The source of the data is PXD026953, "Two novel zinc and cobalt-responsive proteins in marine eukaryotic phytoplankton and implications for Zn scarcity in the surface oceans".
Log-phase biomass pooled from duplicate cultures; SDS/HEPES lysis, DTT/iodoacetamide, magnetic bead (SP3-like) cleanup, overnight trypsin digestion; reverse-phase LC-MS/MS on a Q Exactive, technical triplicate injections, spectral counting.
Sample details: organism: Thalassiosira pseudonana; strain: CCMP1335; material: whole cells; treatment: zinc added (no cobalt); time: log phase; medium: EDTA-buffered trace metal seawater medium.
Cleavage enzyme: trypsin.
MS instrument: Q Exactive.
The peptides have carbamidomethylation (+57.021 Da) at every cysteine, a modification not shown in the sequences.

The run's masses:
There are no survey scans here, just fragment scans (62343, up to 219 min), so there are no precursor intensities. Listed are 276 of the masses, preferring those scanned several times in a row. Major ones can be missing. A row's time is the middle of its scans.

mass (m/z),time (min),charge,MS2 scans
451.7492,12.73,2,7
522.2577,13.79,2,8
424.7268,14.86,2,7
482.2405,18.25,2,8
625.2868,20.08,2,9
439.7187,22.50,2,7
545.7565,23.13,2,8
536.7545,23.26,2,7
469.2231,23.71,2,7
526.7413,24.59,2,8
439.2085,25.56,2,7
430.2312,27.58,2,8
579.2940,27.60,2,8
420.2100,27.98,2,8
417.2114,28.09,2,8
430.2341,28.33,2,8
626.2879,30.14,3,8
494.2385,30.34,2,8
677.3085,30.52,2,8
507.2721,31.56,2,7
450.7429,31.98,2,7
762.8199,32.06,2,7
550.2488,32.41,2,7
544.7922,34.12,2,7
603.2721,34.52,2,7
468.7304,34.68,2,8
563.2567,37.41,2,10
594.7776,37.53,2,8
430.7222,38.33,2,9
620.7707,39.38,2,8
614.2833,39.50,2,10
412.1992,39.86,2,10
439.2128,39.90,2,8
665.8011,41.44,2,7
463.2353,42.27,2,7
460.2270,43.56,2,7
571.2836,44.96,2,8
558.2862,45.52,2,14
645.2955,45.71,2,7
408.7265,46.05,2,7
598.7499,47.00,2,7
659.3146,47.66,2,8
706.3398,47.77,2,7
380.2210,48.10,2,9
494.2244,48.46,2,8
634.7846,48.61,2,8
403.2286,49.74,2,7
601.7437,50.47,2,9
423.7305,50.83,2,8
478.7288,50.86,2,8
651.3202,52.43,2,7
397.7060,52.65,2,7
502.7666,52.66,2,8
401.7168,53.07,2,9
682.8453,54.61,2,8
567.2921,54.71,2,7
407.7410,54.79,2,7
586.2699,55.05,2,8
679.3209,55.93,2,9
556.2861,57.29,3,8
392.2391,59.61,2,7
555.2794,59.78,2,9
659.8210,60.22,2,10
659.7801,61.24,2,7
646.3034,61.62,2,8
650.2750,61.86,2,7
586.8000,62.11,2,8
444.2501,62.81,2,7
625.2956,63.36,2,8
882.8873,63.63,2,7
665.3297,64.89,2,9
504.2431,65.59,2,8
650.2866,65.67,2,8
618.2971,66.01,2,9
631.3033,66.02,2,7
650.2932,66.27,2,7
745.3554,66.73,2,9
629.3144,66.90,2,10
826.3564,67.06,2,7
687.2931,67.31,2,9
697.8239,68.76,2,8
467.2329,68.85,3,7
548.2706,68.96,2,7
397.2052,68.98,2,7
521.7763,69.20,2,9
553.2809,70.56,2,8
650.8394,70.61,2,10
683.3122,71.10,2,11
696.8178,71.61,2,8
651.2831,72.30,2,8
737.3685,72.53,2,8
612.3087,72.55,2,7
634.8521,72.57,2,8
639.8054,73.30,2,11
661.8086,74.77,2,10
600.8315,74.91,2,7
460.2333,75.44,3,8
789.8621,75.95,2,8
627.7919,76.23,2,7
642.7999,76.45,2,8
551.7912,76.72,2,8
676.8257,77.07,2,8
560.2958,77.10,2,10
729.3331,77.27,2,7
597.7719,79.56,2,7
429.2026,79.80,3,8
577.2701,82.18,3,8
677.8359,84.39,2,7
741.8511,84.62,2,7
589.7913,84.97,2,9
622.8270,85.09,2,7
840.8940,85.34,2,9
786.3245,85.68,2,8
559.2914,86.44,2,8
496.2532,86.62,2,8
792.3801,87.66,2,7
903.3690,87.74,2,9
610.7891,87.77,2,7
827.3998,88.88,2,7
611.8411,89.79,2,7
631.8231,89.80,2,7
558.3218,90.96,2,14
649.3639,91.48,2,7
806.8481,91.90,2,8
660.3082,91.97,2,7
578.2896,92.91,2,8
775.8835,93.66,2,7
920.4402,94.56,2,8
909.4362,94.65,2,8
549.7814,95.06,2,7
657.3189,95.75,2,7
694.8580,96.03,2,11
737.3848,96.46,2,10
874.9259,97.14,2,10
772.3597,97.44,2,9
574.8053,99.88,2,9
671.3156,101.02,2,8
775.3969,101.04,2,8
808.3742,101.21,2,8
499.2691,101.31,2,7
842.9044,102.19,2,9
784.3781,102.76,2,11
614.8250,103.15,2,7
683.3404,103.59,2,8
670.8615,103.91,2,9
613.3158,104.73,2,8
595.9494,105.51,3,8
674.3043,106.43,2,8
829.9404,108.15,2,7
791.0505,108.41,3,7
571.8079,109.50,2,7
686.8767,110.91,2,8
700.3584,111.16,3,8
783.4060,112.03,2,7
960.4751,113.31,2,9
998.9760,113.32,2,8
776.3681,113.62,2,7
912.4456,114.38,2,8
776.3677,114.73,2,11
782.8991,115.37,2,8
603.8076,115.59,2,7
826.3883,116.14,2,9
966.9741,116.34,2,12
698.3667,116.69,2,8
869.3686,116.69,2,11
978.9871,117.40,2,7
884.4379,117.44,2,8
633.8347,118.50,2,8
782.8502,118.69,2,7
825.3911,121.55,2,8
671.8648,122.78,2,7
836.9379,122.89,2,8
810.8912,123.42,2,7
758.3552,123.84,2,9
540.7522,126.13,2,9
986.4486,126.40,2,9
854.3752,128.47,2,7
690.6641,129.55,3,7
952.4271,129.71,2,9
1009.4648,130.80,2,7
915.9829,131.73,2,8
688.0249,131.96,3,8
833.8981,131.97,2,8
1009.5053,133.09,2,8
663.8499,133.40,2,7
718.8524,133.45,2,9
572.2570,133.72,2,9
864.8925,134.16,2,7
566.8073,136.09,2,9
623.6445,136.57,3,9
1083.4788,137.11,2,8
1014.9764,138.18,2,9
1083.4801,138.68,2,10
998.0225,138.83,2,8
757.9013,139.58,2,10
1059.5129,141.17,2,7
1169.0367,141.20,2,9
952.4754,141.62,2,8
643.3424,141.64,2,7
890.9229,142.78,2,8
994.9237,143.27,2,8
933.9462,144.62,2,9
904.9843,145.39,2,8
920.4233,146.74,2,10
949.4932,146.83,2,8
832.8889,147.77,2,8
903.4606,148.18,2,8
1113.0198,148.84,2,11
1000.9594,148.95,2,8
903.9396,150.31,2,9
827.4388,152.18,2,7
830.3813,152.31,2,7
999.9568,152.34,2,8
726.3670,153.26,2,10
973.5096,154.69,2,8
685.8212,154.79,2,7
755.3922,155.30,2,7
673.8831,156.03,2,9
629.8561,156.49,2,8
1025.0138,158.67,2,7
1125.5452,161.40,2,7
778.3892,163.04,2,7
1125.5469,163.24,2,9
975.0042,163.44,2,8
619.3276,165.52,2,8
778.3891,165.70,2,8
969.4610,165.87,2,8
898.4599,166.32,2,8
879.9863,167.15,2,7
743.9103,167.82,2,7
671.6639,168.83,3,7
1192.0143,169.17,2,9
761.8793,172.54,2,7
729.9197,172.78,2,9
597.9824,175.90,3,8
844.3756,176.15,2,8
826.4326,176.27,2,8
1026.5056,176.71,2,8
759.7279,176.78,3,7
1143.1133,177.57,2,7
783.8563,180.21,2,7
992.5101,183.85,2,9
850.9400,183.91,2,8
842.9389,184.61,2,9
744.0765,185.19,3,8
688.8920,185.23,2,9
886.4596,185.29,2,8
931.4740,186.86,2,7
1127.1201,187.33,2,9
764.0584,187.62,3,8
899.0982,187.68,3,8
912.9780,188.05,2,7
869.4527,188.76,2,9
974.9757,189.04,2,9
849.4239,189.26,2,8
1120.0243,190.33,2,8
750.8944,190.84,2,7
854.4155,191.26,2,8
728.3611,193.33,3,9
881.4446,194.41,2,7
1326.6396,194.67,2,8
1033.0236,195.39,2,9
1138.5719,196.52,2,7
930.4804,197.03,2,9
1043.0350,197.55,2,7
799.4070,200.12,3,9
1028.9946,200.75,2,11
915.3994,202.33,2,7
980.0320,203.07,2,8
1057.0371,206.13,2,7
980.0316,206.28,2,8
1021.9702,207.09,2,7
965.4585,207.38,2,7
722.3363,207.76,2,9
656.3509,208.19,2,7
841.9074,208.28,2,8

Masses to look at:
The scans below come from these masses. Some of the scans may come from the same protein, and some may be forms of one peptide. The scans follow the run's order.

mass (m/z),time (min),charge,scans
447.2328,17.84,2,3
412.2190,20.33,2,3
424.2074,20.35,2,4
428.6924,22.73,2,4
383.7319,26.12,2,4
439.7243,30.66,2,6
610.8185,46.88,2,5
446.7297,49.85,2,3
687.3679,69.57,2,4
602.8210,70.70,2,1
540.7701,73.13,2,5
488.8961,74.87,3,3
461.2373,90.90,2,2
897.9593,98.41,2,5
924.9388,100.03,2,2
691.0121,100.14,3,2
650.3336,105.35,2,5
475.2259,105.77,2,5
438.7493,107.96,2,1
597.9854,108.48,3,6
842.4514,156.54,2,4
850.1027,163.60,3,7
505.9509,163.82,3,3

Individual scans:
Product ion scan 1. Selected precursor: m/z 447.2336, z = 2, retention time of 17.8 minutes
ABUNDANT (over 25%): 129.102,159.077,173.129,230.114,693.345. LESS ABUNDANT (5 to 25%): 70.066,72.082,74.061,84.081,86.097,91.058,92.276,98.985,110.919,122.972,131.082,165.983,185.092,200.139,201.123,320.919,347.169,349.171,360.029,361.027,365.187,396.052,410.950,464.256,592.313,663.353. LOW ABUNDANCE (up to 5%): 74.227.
Candidate sequences:
#1 TGAAGAVAM(ox)K selected as M+1, 99%
Protein: Ornithine cyclodeaminase (THAPSDRAFT_260953, B8BQZ0, Thalassiosira pseudonana)
Fragment annotation: 365.187 y3 +AM(ox)K, 464.256 y4 +V, 592.313 y6 +GA, 663.353 y7 +A, 159.077 b2 +TG, 230.114 b3 +A, 129.102 y1-H2O, 74.061 a1, 131.082 a2, 72.082 imm(V), 84.081 imm(K-NH3)

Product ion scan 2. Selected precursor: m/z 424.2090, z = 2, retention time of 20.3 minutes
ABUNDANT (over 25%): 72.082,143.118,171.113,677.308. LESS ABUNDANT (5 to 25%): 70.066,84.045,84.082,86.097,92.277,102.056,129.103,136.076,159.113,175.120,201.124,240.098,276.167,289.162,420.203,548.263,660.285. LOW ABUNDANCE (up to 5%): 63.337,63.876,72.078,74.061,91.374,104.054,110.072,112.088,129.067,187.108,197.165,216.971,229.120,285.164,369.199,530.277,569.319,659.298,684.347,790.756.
Candidate sequences:
#1 AVEQMNR, 90%
Protein: ABC cassette-containing protein (THAPSDRAFT_262083, B8C1A4, Thalassiosira pseudonana)
Fragment annotation: 175.120 y1 +R, 289.162 y2 +N, 420.203 y3 +M, 548.263 y4 +Q, 677.308 y5 +E, 171.113 b2 +AV, 659.298 y5-H2O, 660.285 y5-NH3, 143.118 a2, 201.124 internal VE-CO, 229.120 internal VE, 72.082 imm(V), 84.045 imm(E-H2O), 102.056 imm(E), 104.054 imm(M), 112.088 imm(R-NH3)

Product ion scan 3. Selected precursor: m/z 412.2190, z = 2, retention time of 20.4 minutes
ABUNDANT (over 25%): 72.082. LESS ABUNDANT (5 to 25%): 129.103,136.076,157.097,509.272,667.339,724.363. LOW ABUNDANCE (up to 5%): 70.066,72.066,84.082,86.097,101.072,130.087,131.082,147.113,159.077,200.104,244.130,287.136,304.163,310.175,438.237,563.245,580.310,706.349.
Candidate sequences:
#1 VGSAAQYK, 99%
Protein: ATP synthase subunit alpha (atpA, B8C6C6, Thalassiosira pseudonana)
Fragment annotation: 147.113 y1 +K, 310.175 y2 +Y, 438.237 y3 +Q, 509.272 y4 +A, 580.310 y5 +A, 667.339 y6 +S, 724.363 y7 +G, 157.097 b2 +VG, 244.130 b3 +S, 130.087 y1-NH3, 706.349 y7-H2O, 129.103 a2, 131.082 internal SA-CO, 159.077 internal SA, 200.104 internal AQ, 287.136 internal GSAA, 72.082 imm(V), 84.082 imm(K-NH3), 101.072 imm(Q), 136.076 imm(Y)

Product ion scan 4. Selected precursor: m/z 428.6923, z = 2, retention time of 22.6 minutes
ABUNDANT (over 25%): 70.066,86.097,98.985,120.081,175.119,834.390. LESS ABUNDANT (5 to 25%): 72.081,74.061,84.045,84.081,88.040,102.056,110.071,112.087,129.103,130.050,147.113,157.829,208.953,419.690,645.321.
Candidate sequences: no reliable match

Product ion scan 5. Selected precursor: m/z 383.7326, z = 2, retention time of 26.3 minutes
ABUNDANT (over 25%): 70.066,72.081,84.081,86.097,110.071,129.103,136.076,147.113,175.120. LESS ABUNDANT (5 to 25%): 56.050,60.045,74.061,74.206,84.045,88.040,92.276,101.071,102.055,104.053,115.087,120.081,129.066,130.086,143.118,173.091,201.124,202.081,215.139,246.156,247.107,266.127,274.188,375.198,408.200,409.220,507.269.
Candidate sequences:
#1 GAHAAVLK, 70%
Protein: ATP synthase subunit alpha (atpA, B8C6C6, Thalassiosira pseudonana), if the peptide is right
Fragment annotation: 147.113 y1 +K, 129.066 b2 +GA, 266.127 b3 +H, 408.200 b5 +AA, 507.269 b6 +V, 129.103 y1-H2O, 130.086 y1-NH3, 101.071 a2, 72.081 imm(V), 84.081 imm(K-NH3), 86.097 imm(L/I), 110.071 imm(H)

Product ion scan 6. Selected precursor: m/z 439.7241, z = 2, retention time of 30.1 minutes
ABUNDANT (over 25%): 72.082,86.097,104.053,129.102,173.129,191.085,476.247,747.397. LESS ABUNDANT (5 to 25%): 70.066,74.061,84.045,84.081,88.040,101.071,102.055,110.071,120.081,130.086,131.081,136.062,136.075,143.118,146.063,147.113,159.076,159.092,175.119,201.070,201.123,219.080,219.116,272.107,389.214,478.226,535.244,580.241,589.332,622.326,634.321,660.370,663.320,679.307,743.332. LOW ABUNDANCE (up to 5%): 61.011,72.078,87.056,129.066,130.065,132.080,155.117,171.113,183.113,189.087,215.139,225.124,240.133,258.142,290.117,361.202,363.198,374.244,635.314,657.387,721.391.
Candidate sequences:
#1 MSALSGGQK, 99%
Protein: ABC cassette-containing protein (THAPSDRAFT_262083, B8C1A4, Thalassiosira pseudonana)
Fragment annotation: 147.113 y1 +K, 389.214 y4 +GGQ, 476.247 y5 +S, 589.332 y6 +L, 660.370 y7 +A, 747.397 y8 +S, 219.080 b2 +MS, 290.117 b3 +A, 129.102 y1-H2O, 130.086 y1-NH3, 258.142 y2-NH3, 201.070 b2-H2O, 272.107 b3-H2O, 191.085 a2, 84.045 imm(Q-NH3), 84.081 imm(K-NH3), 86.097 imm(L/I), 101.071 imm(Q), 104.053 imm(M)

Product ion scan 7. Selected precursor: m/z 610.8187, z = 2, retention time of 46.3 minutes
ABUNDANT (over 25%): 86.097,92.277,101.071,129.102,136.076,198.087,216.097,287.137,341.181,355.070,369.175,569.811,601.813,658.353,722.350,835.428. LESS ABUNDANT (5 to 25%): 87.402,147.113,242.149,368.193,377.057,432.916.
Candidate sequences:
#1 QSAVIINNM(ox)SK, 99%
Protein: ABC cassette-containing protein (THAPSDRAFT_262083, B8C1A4, Thalassiosira pseudonana)
Fragment annotation: 147.113 y1 +K, 722.350 y6, 835.428 y7 +I, 216.097 b2 +QS, 287.137 b3 +A, 129.102 y1-H2O, 658.353 y6-CH4SO, 198.087 b2-H2O, 368.193 b4-H2O, 369.175 b4-NH3, 101.071 a1, 601.813 precursor-H2O++, 86.097 imm(L/I)

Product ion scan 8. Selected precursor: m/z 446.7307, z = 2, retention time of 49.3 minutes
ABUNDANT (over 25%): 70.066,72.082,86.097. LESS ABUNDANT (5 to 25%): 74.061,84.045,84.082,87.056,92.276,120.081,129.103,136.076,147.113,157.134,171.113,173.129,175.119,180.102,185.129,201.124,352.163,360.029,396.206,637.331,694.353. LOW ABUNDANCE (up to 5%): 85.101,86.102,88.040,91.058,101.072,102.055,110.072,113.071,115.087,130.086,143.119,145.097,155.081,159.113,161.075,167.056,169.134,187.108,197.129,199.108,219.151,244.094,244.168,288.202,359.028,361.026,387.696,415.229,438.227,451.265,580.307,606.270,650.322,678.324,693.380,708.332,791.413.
Candidate sequences:
#1 TPNEYIR, 99%
Protein: ABC cassette-containing protein (THAPSDRAFT_262083, B8C1A4, Thalassiosira pseudonana)
Fragment annotation: 175.119 y1 +R, 288.202 y2 +I, 451.265 y3 +Y, 580.307 y4 +E, 694.353 y5 +N, 791.413 y6 +P, 396.206 y6++, 199.108 b2 +TP, 387.696 y6-NH3++, 74.061 a1, 171.113 a2, 244.094 internal NE, 70.066 imm(P), 84.045 imm(E-H2O), 86.097 imm(L/I), 87.056 imm(N), 102.055 imm(E), 136.076 imm(Y)

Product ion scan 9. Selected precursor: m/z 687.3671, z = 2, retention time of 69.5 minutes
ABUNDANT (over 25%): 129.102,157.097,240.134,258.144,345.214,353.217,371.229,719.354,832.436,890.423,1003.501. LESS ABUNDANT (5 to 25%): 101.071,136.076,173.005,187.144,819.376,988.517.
Candidate sequences:
#1 GVTIIASGSDQPTK, 90%
Protein: Ornithine cyclodeaminase (THAPSDRAFT_260953, B8BQZ0, Thalassiosira pseudonana)
Fragment annotation: 345.214 y3 +PTK, 819.376 y8, 890.423 y9 +A, 1003.501 y10 +I, 157.097 b2 +GV, 258.144 b3 +T, 371.229 b4 +I, 240.134 b3-H2O, 353.217 b4-H2O, 129.102 a2, 101.071 imm(Q)

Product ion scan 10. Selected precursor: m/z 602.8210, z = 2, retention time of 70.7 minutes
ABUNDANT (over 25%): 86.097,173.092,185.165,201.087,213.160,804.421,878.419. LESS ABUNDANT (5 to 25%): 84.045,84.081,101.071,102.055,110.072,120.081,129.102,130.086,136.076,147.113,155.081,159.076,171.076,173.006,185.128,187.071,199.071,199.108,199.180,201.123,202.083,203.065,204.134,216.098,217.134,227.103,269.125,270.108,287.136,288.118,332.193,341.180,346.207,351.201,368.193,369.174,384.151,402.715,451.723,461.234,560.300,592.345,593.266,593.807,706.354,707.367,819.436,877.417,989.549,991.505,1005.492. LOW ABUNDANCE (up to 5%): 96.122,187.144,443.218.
Relative to scan 7, the neutral mass is about 16.00 Da lighter. Recurring here: scan 7's b2, b3 and y1. Moved by the same mass: scan 7's y6 to 706.354, y7 to 819.436.
Candidate sequences:
#1 QSAVIINNMSK, 99%
Protein: ABC cassette-containing protein (THAPSDRAFT_262083, B8C1A4, Thalassiosira pseudonana)
Fragment annotation: 147.113 y1 +K, 593.266 y5, 706.354 y6 +I, 819.436 y7 +I, 989.549 y9 +AV, 216.098 b2 +QS, 287.136 b3 +A, 129.102 y1-H2O, 130.086 y1-NH3, 199.071 b2-NH3, 269.125 b3-H2O, 270.108 b3-NH3, 368.193 b4-H2O, 369.174 b4-NH3, 101.071 a1, 593.807 precursor-H2O++, 84.045 imm(Q-NH3), 84.081 imm(K-NH3), 86.097 imm(L/I)

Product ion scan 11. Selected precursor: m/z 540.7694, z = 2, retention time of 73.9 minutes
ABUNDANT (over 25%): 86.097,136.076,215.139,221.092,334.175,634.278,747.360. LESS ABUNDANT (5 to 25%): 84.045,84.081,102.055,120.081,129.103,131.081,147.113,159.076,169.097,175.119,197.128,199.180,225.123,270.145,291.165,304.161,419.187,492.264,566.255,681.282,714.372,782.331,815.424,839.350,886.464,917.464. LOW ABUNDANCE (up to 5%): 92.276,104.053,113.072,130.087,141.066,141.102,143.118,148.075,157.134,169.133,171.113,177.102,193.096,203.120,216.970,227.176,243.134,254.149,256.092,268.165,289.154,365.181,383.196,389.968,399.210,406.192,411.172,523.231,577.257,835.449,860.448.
Candidate sequences:
#1 YGLLGGNDSGK, 99%
Protein: ABC cassette-containing protein (THAPSDRAFT_262083, B8C1A4, Thalassiosira pseudonana)
Fragment annotation: 147.113 y1 +K, 291.165 y3 +SG, 406.192 y4 +D, 577.257 y6 +GN, 634.278 y7 +G, 747.360 y8 +L, 860.448 y9 +L, 917.464 y10 +G, 221.092 b2 +YG, 334.175 b3 +L, 129.103 y1-H2O, 130.087 y1-NH3, 365.181 y8-H2O++, 193.096 a2, 143.118 internal GL-CO, 171.113 internal GL, 199.180 internal LL-CO, 227.176 internal LL, 84.081 imm(K-NH3), 86.097 imm(L/I), 136.076 imm(Y)

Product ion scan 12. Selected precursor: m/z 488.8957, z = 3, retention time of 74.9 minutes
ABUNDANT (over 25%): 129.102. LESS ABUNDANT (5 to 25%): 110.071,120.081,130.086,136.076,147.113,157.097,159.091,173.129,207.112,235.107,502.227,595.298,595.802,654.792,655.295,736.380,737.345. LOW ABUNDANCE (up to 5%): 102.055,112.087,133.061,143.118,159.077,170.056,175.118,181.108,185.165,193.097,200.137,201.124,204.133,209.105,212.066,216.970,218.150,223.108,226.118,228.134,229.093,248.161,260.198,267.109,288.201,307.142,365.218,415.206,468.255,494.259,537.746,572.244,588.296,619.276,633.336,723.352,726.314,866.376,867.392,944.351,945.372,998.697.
Candidate sequences:
#1 GVAYAHEGADEFAK, 99%
Protein: Ornithine cyclodeaminase (THAPSDRAFT_260953, B8BQZ0, Thalassiosira pseudonana)
Fragment annotation: 147.113 y1 +K, 218.150 y2 +A, 365.218 y3 +F, 494.259 y4 +E, 737.345 y7 +GAD, 502.227 y9++ +HE, 537.746 y10++ +A, 619.276 y11++ +Y, 654.792 y12++ +A, 157.097 b2 +GV, 228.134 b3 +A, 130.086 y1-NH3, 201.124 y2-NH3, 129.102 a2, 200.137 a3, 181.108 internal AH-CO, 207.112 internal AY-CO, 209.105 internal AH, 235.107 internal AY, 267.109 internal HE, 102.055 imm(E), 110.071 imm(H), 120.081 imm(F), 136.076 imm(Y), 655.295 y12++ iso1

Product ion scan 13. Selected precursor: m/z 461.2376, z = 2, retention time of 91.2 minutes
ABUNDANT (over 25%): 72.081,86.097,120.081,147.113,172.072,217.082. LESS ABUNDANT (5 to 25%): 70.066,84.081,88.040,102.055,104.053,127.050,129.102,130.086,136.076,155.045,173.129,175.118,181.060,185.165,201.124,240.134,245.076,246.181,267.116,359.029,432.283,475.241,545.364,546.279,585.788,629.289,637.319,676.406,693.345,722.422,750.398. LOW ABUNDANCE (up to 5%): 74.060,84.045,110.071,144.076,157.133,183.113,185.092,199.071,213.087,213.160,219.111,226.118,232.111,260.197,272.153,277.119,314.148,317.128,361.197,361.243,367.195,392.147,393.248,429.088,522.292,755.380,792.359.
Candidate sequences:
#1 GNLDEFVK, 99%
Protein: ABC cassette-containing protein (THAPSDRAFT_262083, B8C1A4, Thalassiosira pseudonana)
Fragment annotation: 147.113 y1 +K, 246.181 y2 +V, 393.248 y3 +F, 522.292 y4 +E, 637.319 y5 +D, 750.398 y6 +L, 172.072 b2 +GN, 129.102 y1-H2O, 130.086 y1-NH3, 367.195 y6-NH3++, 155.045 b2-NH3, 144.076 a2, 217.082 internal DE-CO, 245.076 internal DE, 277.119 internal EF, 392.147 internal DEF, 72.081 imm(V), 84.045 imm(E-H2O), 84.081 imm(K-NH3), 86.097 imm(L/I), 88.040 imm(D), 102.055 imm(E), 120.081 imm(F)

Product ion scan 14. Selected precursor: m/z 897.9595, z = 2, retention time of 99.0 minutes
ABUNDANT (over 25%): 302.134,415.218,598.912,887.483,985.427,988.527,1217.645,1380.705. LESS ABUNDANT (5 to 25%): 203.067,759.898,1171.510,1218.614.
Candidate sequences:
#1 SDVIYTQTPGGSTVLEK, 90%
Protein: Ornithine cyclodeaminase (THAPSDRAFT_260953, B8BQZ0, Thalassiosira pseudonana)
Fragment annotation: 887.483 y9, 988.527 y10 +T, 1217.645 y12 +TQ, 1380.705 y13 +Y, 203.067 b2 +SD, 302.134 b3 +V, 415.218 b4 +I

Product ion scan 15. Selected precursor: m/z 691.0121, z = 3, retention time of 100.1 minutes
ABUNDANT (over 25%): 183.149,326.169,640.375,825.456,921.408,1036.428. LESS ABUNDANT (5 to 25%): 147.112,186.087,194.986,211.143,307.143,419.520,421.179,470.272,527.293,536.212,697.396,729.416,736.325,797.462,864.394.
Candidate sequences:
#1 RVVDGIGQPIDGGASLDNCK, 99%
Protein: ATP synthase subunit alpha (atpA, B8C6C6, Thalassiosira pseudonana)
Fragment annotation: 147.112 y1 +K, 307.143 y2 +C, 536.212 y4 +DN, 736.325 y6 +SL, 864.394 y8 +GA, 921.408 y9 +G, 1036.428 y10 +D, 470.272 b4, 527.293 b5 +G, 640.375 b6 +I, 697.396 b7 +G, 825.456 b8 +Q, 797.462 a8, 183.149 internal PI-CO, 186.087 internal GQ, 211.143 internal PI, 326.169 internal PID

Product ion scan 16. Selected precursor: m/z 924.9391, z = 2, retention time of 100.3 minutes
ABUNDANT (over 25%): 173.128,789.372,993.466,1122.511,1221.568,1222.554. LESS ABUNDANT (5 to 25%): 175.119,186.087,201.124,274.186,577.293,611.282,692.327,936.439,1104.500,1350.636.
Candidate sequences:
#1 SIANNQVEGFPDSSEVR, 99%
Protein: ABC cassette-containing protein (THAPSDRAFT_262083, B8C1A4, Thalassiosira pseudonana)
Fragment annotation: 175.119 y1 +R, 274.186 y2 +V, 577.293 y5 +SSE, 692.327 y6 +D, 789.372 y7 +P, 936.439 y8 +F, 993.466 y9 +G, 1122.511 y10 +E, 1221.568 y11 +V, 611.282 y11++, 201.124 b2 +SI, 1104.500 y10-H2O, 173.128 a2, 186.087 internal AN

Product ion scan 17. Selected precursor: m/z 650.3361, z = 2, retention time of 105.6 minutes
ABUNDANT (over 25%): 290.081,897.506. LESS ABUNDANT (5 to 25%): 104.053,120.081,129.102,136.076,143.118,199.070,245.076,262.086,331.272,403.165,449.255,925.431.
Candidate sequences:
#1 CEIPPDVLAASK, 60%
Protein: Ornithine cyclodeaminase (THAPSDRAFT_260953, B8BQZ0, Thalassiosira pseudonana), if the peptide is right
Fragment annotation: 897.506 y9, 449.255 y9++, 290.081 b2 +CE, 403.165 b3 +I, 129.102 y1-H2O, 262.086 a2

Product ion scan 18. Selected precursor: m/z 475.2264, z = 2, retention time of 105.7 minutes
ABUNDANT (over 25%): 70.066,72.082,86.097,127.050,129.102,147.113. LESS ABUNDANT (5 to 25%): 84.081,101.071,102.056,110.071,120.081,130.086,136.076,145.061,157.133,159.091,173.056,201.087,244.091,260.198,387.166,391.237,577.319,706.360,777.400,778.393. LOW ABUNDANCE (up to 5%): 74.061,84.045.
Candidate sequences:
#1 GDAEWMLK, 99%
Protein: ABC cassette-containing protein (THAPSDRAFT_262083, B8C1A4, Thalassiosira pseudonana)
Fragment annotation: 147.113 y1 +K, 260.198 y2 +L, 391.237 y3 +M, 577.319 y4 +W, 706.360 y5 +E, 777.400 y6 +A, 173.056 b2 +GD, 244.091 b3 +A, 129.102 y1-H2O, 130.086 y1-NH3, 145.061 a2, 201.087 internal AE, 387.166 internal AEW, 84.045 imm(E-H2O), 84.081 imm(K-NH3), 86.097 imm(L/I), 102.056 imm(E), 159.091 imm(W)

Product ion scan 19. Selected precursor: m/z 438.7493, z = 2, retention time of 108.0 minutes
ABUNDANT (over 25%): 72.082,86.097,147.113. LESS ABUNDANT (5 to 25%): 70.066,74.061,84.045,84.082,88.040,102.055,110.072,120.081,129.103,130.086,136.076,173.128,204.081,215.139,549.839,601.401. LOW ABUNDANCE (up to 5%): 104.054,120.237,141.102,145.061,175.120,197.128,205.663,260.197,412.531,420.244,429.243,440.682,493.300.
Candidate sequences: no reliable match

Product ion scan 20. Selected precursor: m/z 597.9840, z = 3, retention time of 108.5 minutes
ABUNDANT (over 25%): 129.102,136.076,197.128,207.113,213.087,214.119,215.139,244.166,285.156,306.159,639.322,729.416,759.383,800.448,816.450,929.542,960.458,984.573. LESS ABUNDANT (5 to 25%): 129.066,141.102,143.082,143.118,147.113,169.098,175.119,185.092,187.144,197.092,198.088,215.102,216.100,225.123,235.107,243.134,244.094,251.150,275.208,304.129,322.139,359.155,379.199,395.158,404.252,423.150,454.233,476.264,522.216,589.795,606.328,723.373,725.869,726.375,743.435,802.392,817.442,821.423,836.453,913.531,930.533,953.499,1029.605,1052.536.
Candidate sequences:
#1 EIVDSGYVLSPEVEKK, 99%
Protein: ATP synthase subunit alpha (atpA, B8C6C6, Thalassiosira pseudonana)
Fragment annotation: 147.113 y1 +K, 275.208 y2 +K, 404.252 y3 +E, 729.416 y6 +PEV, 816.450 y7 +S, 929.542 y8 +L, 725.869 y13++, 243.134 b2 +EI, 129.102 y1-H2O, 225.123 b2-H2O, 215.139 a2, 359.155 internal VDSG, 423.150 internal DSGY, 136.076 imm(Y), 726.375 y13++ iso1

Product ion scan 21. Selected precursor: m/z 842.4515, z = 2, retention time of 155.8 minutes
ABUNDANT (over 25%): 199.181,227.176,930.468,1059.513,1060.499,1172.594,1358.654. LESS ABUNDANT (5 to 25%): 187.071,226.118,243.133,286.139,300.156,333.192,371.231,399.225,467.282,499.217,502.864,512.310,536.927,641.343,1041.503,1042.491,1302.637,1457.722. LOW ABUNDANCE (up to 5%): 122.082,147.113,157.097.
Candidate sequences:
#1 LLVGEIEPQTGDVWK, 99%
Protein: ABC cassette-containing protein (THAPSDRAFT_262083, B8C1A4, Thalassiosira pseudonana)
Fragment annotation: 147.113 y1 +K, 333.192 y2 +W, 930.468 y8, 1059.513 y9 +E, 1172.594 y10 +I, 1358.654 y12 +GE, 1457.722 y13 +V, 227.176 b2 +LL, 512.310 b5 +VGE, 1041.503 y9-H2O, 1042.491 y9-NH3, 199.181 a2, 157.097 internal VG, 187.071 internal GE, 226.118 internal PQ, 243.133 internal EI, 286.139 internal VGE, 300.156 internal GEI, 399.225 internal LVGE, 499.217 internal PQTGD

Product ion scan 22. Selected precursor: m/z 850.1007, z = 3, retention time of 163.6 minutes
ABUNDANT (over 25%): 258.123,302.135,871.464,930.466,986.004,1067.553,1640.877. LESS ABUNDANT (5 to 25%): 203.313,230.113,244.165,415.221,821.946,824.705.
Compared with scan 14, the neutral mass is about 753.38 Da heavier. The peaks in common include scan 14's b3 and b4. Moved by the same mass: that scan's y9 to 1640.877 (y15 here).
Candidate sequences:
#1 SDVIYTQTPGGSTVLEKDWLNPK, 90%
Protein: Ornithine cyclodeaminase (THAPSDRAFT_260953, B8BQZ0, Thalassiosira pseudonana)
Fragment annotation: 244.165 y2 +PK, 1640.877 y15, 871.464 y16++ +T, 986.004 y18++ +TQ, 1067.553 y19++ +Y, 302.135 b3 +SDV, 415.221 b4 +I, 230.113 internal TQ

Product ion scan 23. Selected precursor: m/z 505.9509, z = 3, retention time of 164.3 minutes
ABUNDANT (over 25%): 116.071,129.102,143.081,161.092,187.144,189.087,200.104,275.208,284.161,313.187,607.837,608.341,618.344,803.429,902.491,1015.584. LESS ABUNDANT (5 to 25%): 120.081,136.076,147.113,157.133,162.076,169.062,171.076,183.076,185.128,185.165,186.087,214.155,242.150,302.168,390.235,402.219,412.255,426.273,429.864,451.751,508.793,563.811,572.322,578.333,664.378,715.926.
Candidate sequences:
#1 STIAQLVGQLDDKK, 99%
Protein: ATP synthase subunit alpha (atpA, B8C6C6, Thalassiosira pseudonana)
Fragment annotation: 147.113 y1 +K, 275.208 y2 +K, 390.235 y3 +D, 618.344 y5 +LD, 803.429 y7 +GQ, 402.219 y7++, 902.491 y8 +V, 451.751 y8++, 1015.584 y9 +L, 572.322 y10++ +Q, 607.837 y11++ +A, 664.378 y12++ +I, 189.087 b2 +ST, 302.168 b3 +I, 129.102 y1-H2O, 563.811 y10-NH3++, 171.076 b2-H2O, 284.161 b3-H2O, 161.092 a2, 157.133 internal IA-CO, 185.128 internal IA, 186.087 internal GQ, 200.104 internal AQ, 214.155 internal QL-CO, 242.150 internal QL, 313.187 internal IAQ, 412.255 internal AQLV, 426.273 internal IAQL, 608.341 y11++ iso1

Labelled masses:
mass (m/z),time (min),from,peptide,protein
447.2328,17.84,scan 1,TGAAGAVAM(ox)K selected as M+1,Ornithine cyclodeaminase (B8BQZ0)
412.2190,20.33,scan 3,VGSAAQYK,atpA
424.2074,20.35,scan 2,AVEQMNR,ABC cassette-containing protein (B8C1A4)
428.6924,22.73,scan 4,unassigned,-
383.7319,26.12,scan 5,GAHAAVLK (uncertain),"atpA, if the peptide is right"
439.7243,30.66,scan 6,MSALSGGQK,ABC cassette-containing protein (B8C1A4)
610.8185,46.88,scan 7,QSAVIINNM(ox)SK,ABC cassette-containing protein (B8C1A4)
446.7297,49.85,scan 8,TPNEYIR,ABC cassette-containing protein (B8C1A4)
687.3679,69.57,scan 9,GVTIIASGSDQPTK,Ornithine cyclodeaminase (B8BQZ0)
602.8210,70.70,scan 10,QSAVIINNMSK,ABC cassette-containing protein (B8C1A4)
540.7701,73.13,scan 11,YGLLGGNDSGK,ABC cassette-containing protein (B8C1A4)
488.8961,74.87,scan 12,GVAYAHEGADEFAK,Ornithine cyclodeaminase (B8BQZ0)
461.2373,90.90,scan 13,GNLDEFVK,ABC cassette-containing protein (B8C1A4)
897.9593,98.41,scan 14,SDVIYTQTPGGSTVLEK,Ornithine cyclodeaminase (B8BQZ0)
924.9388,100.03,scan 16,SIANNQVEGFPDSSEVR,ABC cassette-containing protein (B8C1A4)
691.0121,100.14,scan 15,RVVDGIGQPIDGGASLDNCK,atpA
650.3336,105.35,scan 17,CEIPPDVLAASK (uncertain),"Ornithine cyclodeaminase (B8BQZ0), if the peptide is right"
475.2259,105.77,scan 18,GDAEWMLK,ABC cassette-containing protein (B8C1A4)
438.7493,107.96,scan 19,unassigned,-
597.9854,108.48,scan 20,EIVDSGYVLSPEVEKK,atpA
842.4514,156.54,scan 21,LLVGEIEPQTGDVWK,ABC cassette-containing protein (B8C1A4)
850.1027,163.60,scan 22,SDVIYTQTPGGSTVLEKDWLNPK,Ornithine cyclodeaminase (B8BQZ0)
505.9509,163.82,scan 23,STIAQLVGQLDDKK,atpA

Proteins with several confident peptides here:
- Scans 1, 9, 12, 14 and 22: 5 peptides of Ornithine cyclodeaminase (THAPSDRAFT_260953, B8BQZ0, Thalassiosira pseudonana). These scans cover residues 155-164, 198-211 and 234-270 of its 357 residues. Scan 17 may belong here too.
- Scans 2, 6, 7, 8, 10, 11, 13, 16, 18 and 21: 9 peptides of ABC cassette-containing protein (THAPSDRAFT_262083, B8C1A4, Thalassiosira pseudonana). These scans cover residues 168-178, 216-222, 357-367, 373-389, 526-533, 616-630, 654-660, 787-795 and 868-875 of its 935 residues.
- Scans 3, 15, 20 and 23: 4 peptides of ATP synthase subunit alpha (atpA, B8C6C6, Thalassiosira pseudonana). These scans cover residues 143-162, 242-255, 405-412 and 513-528 of its 542 residues. Scan 5 may belong here too.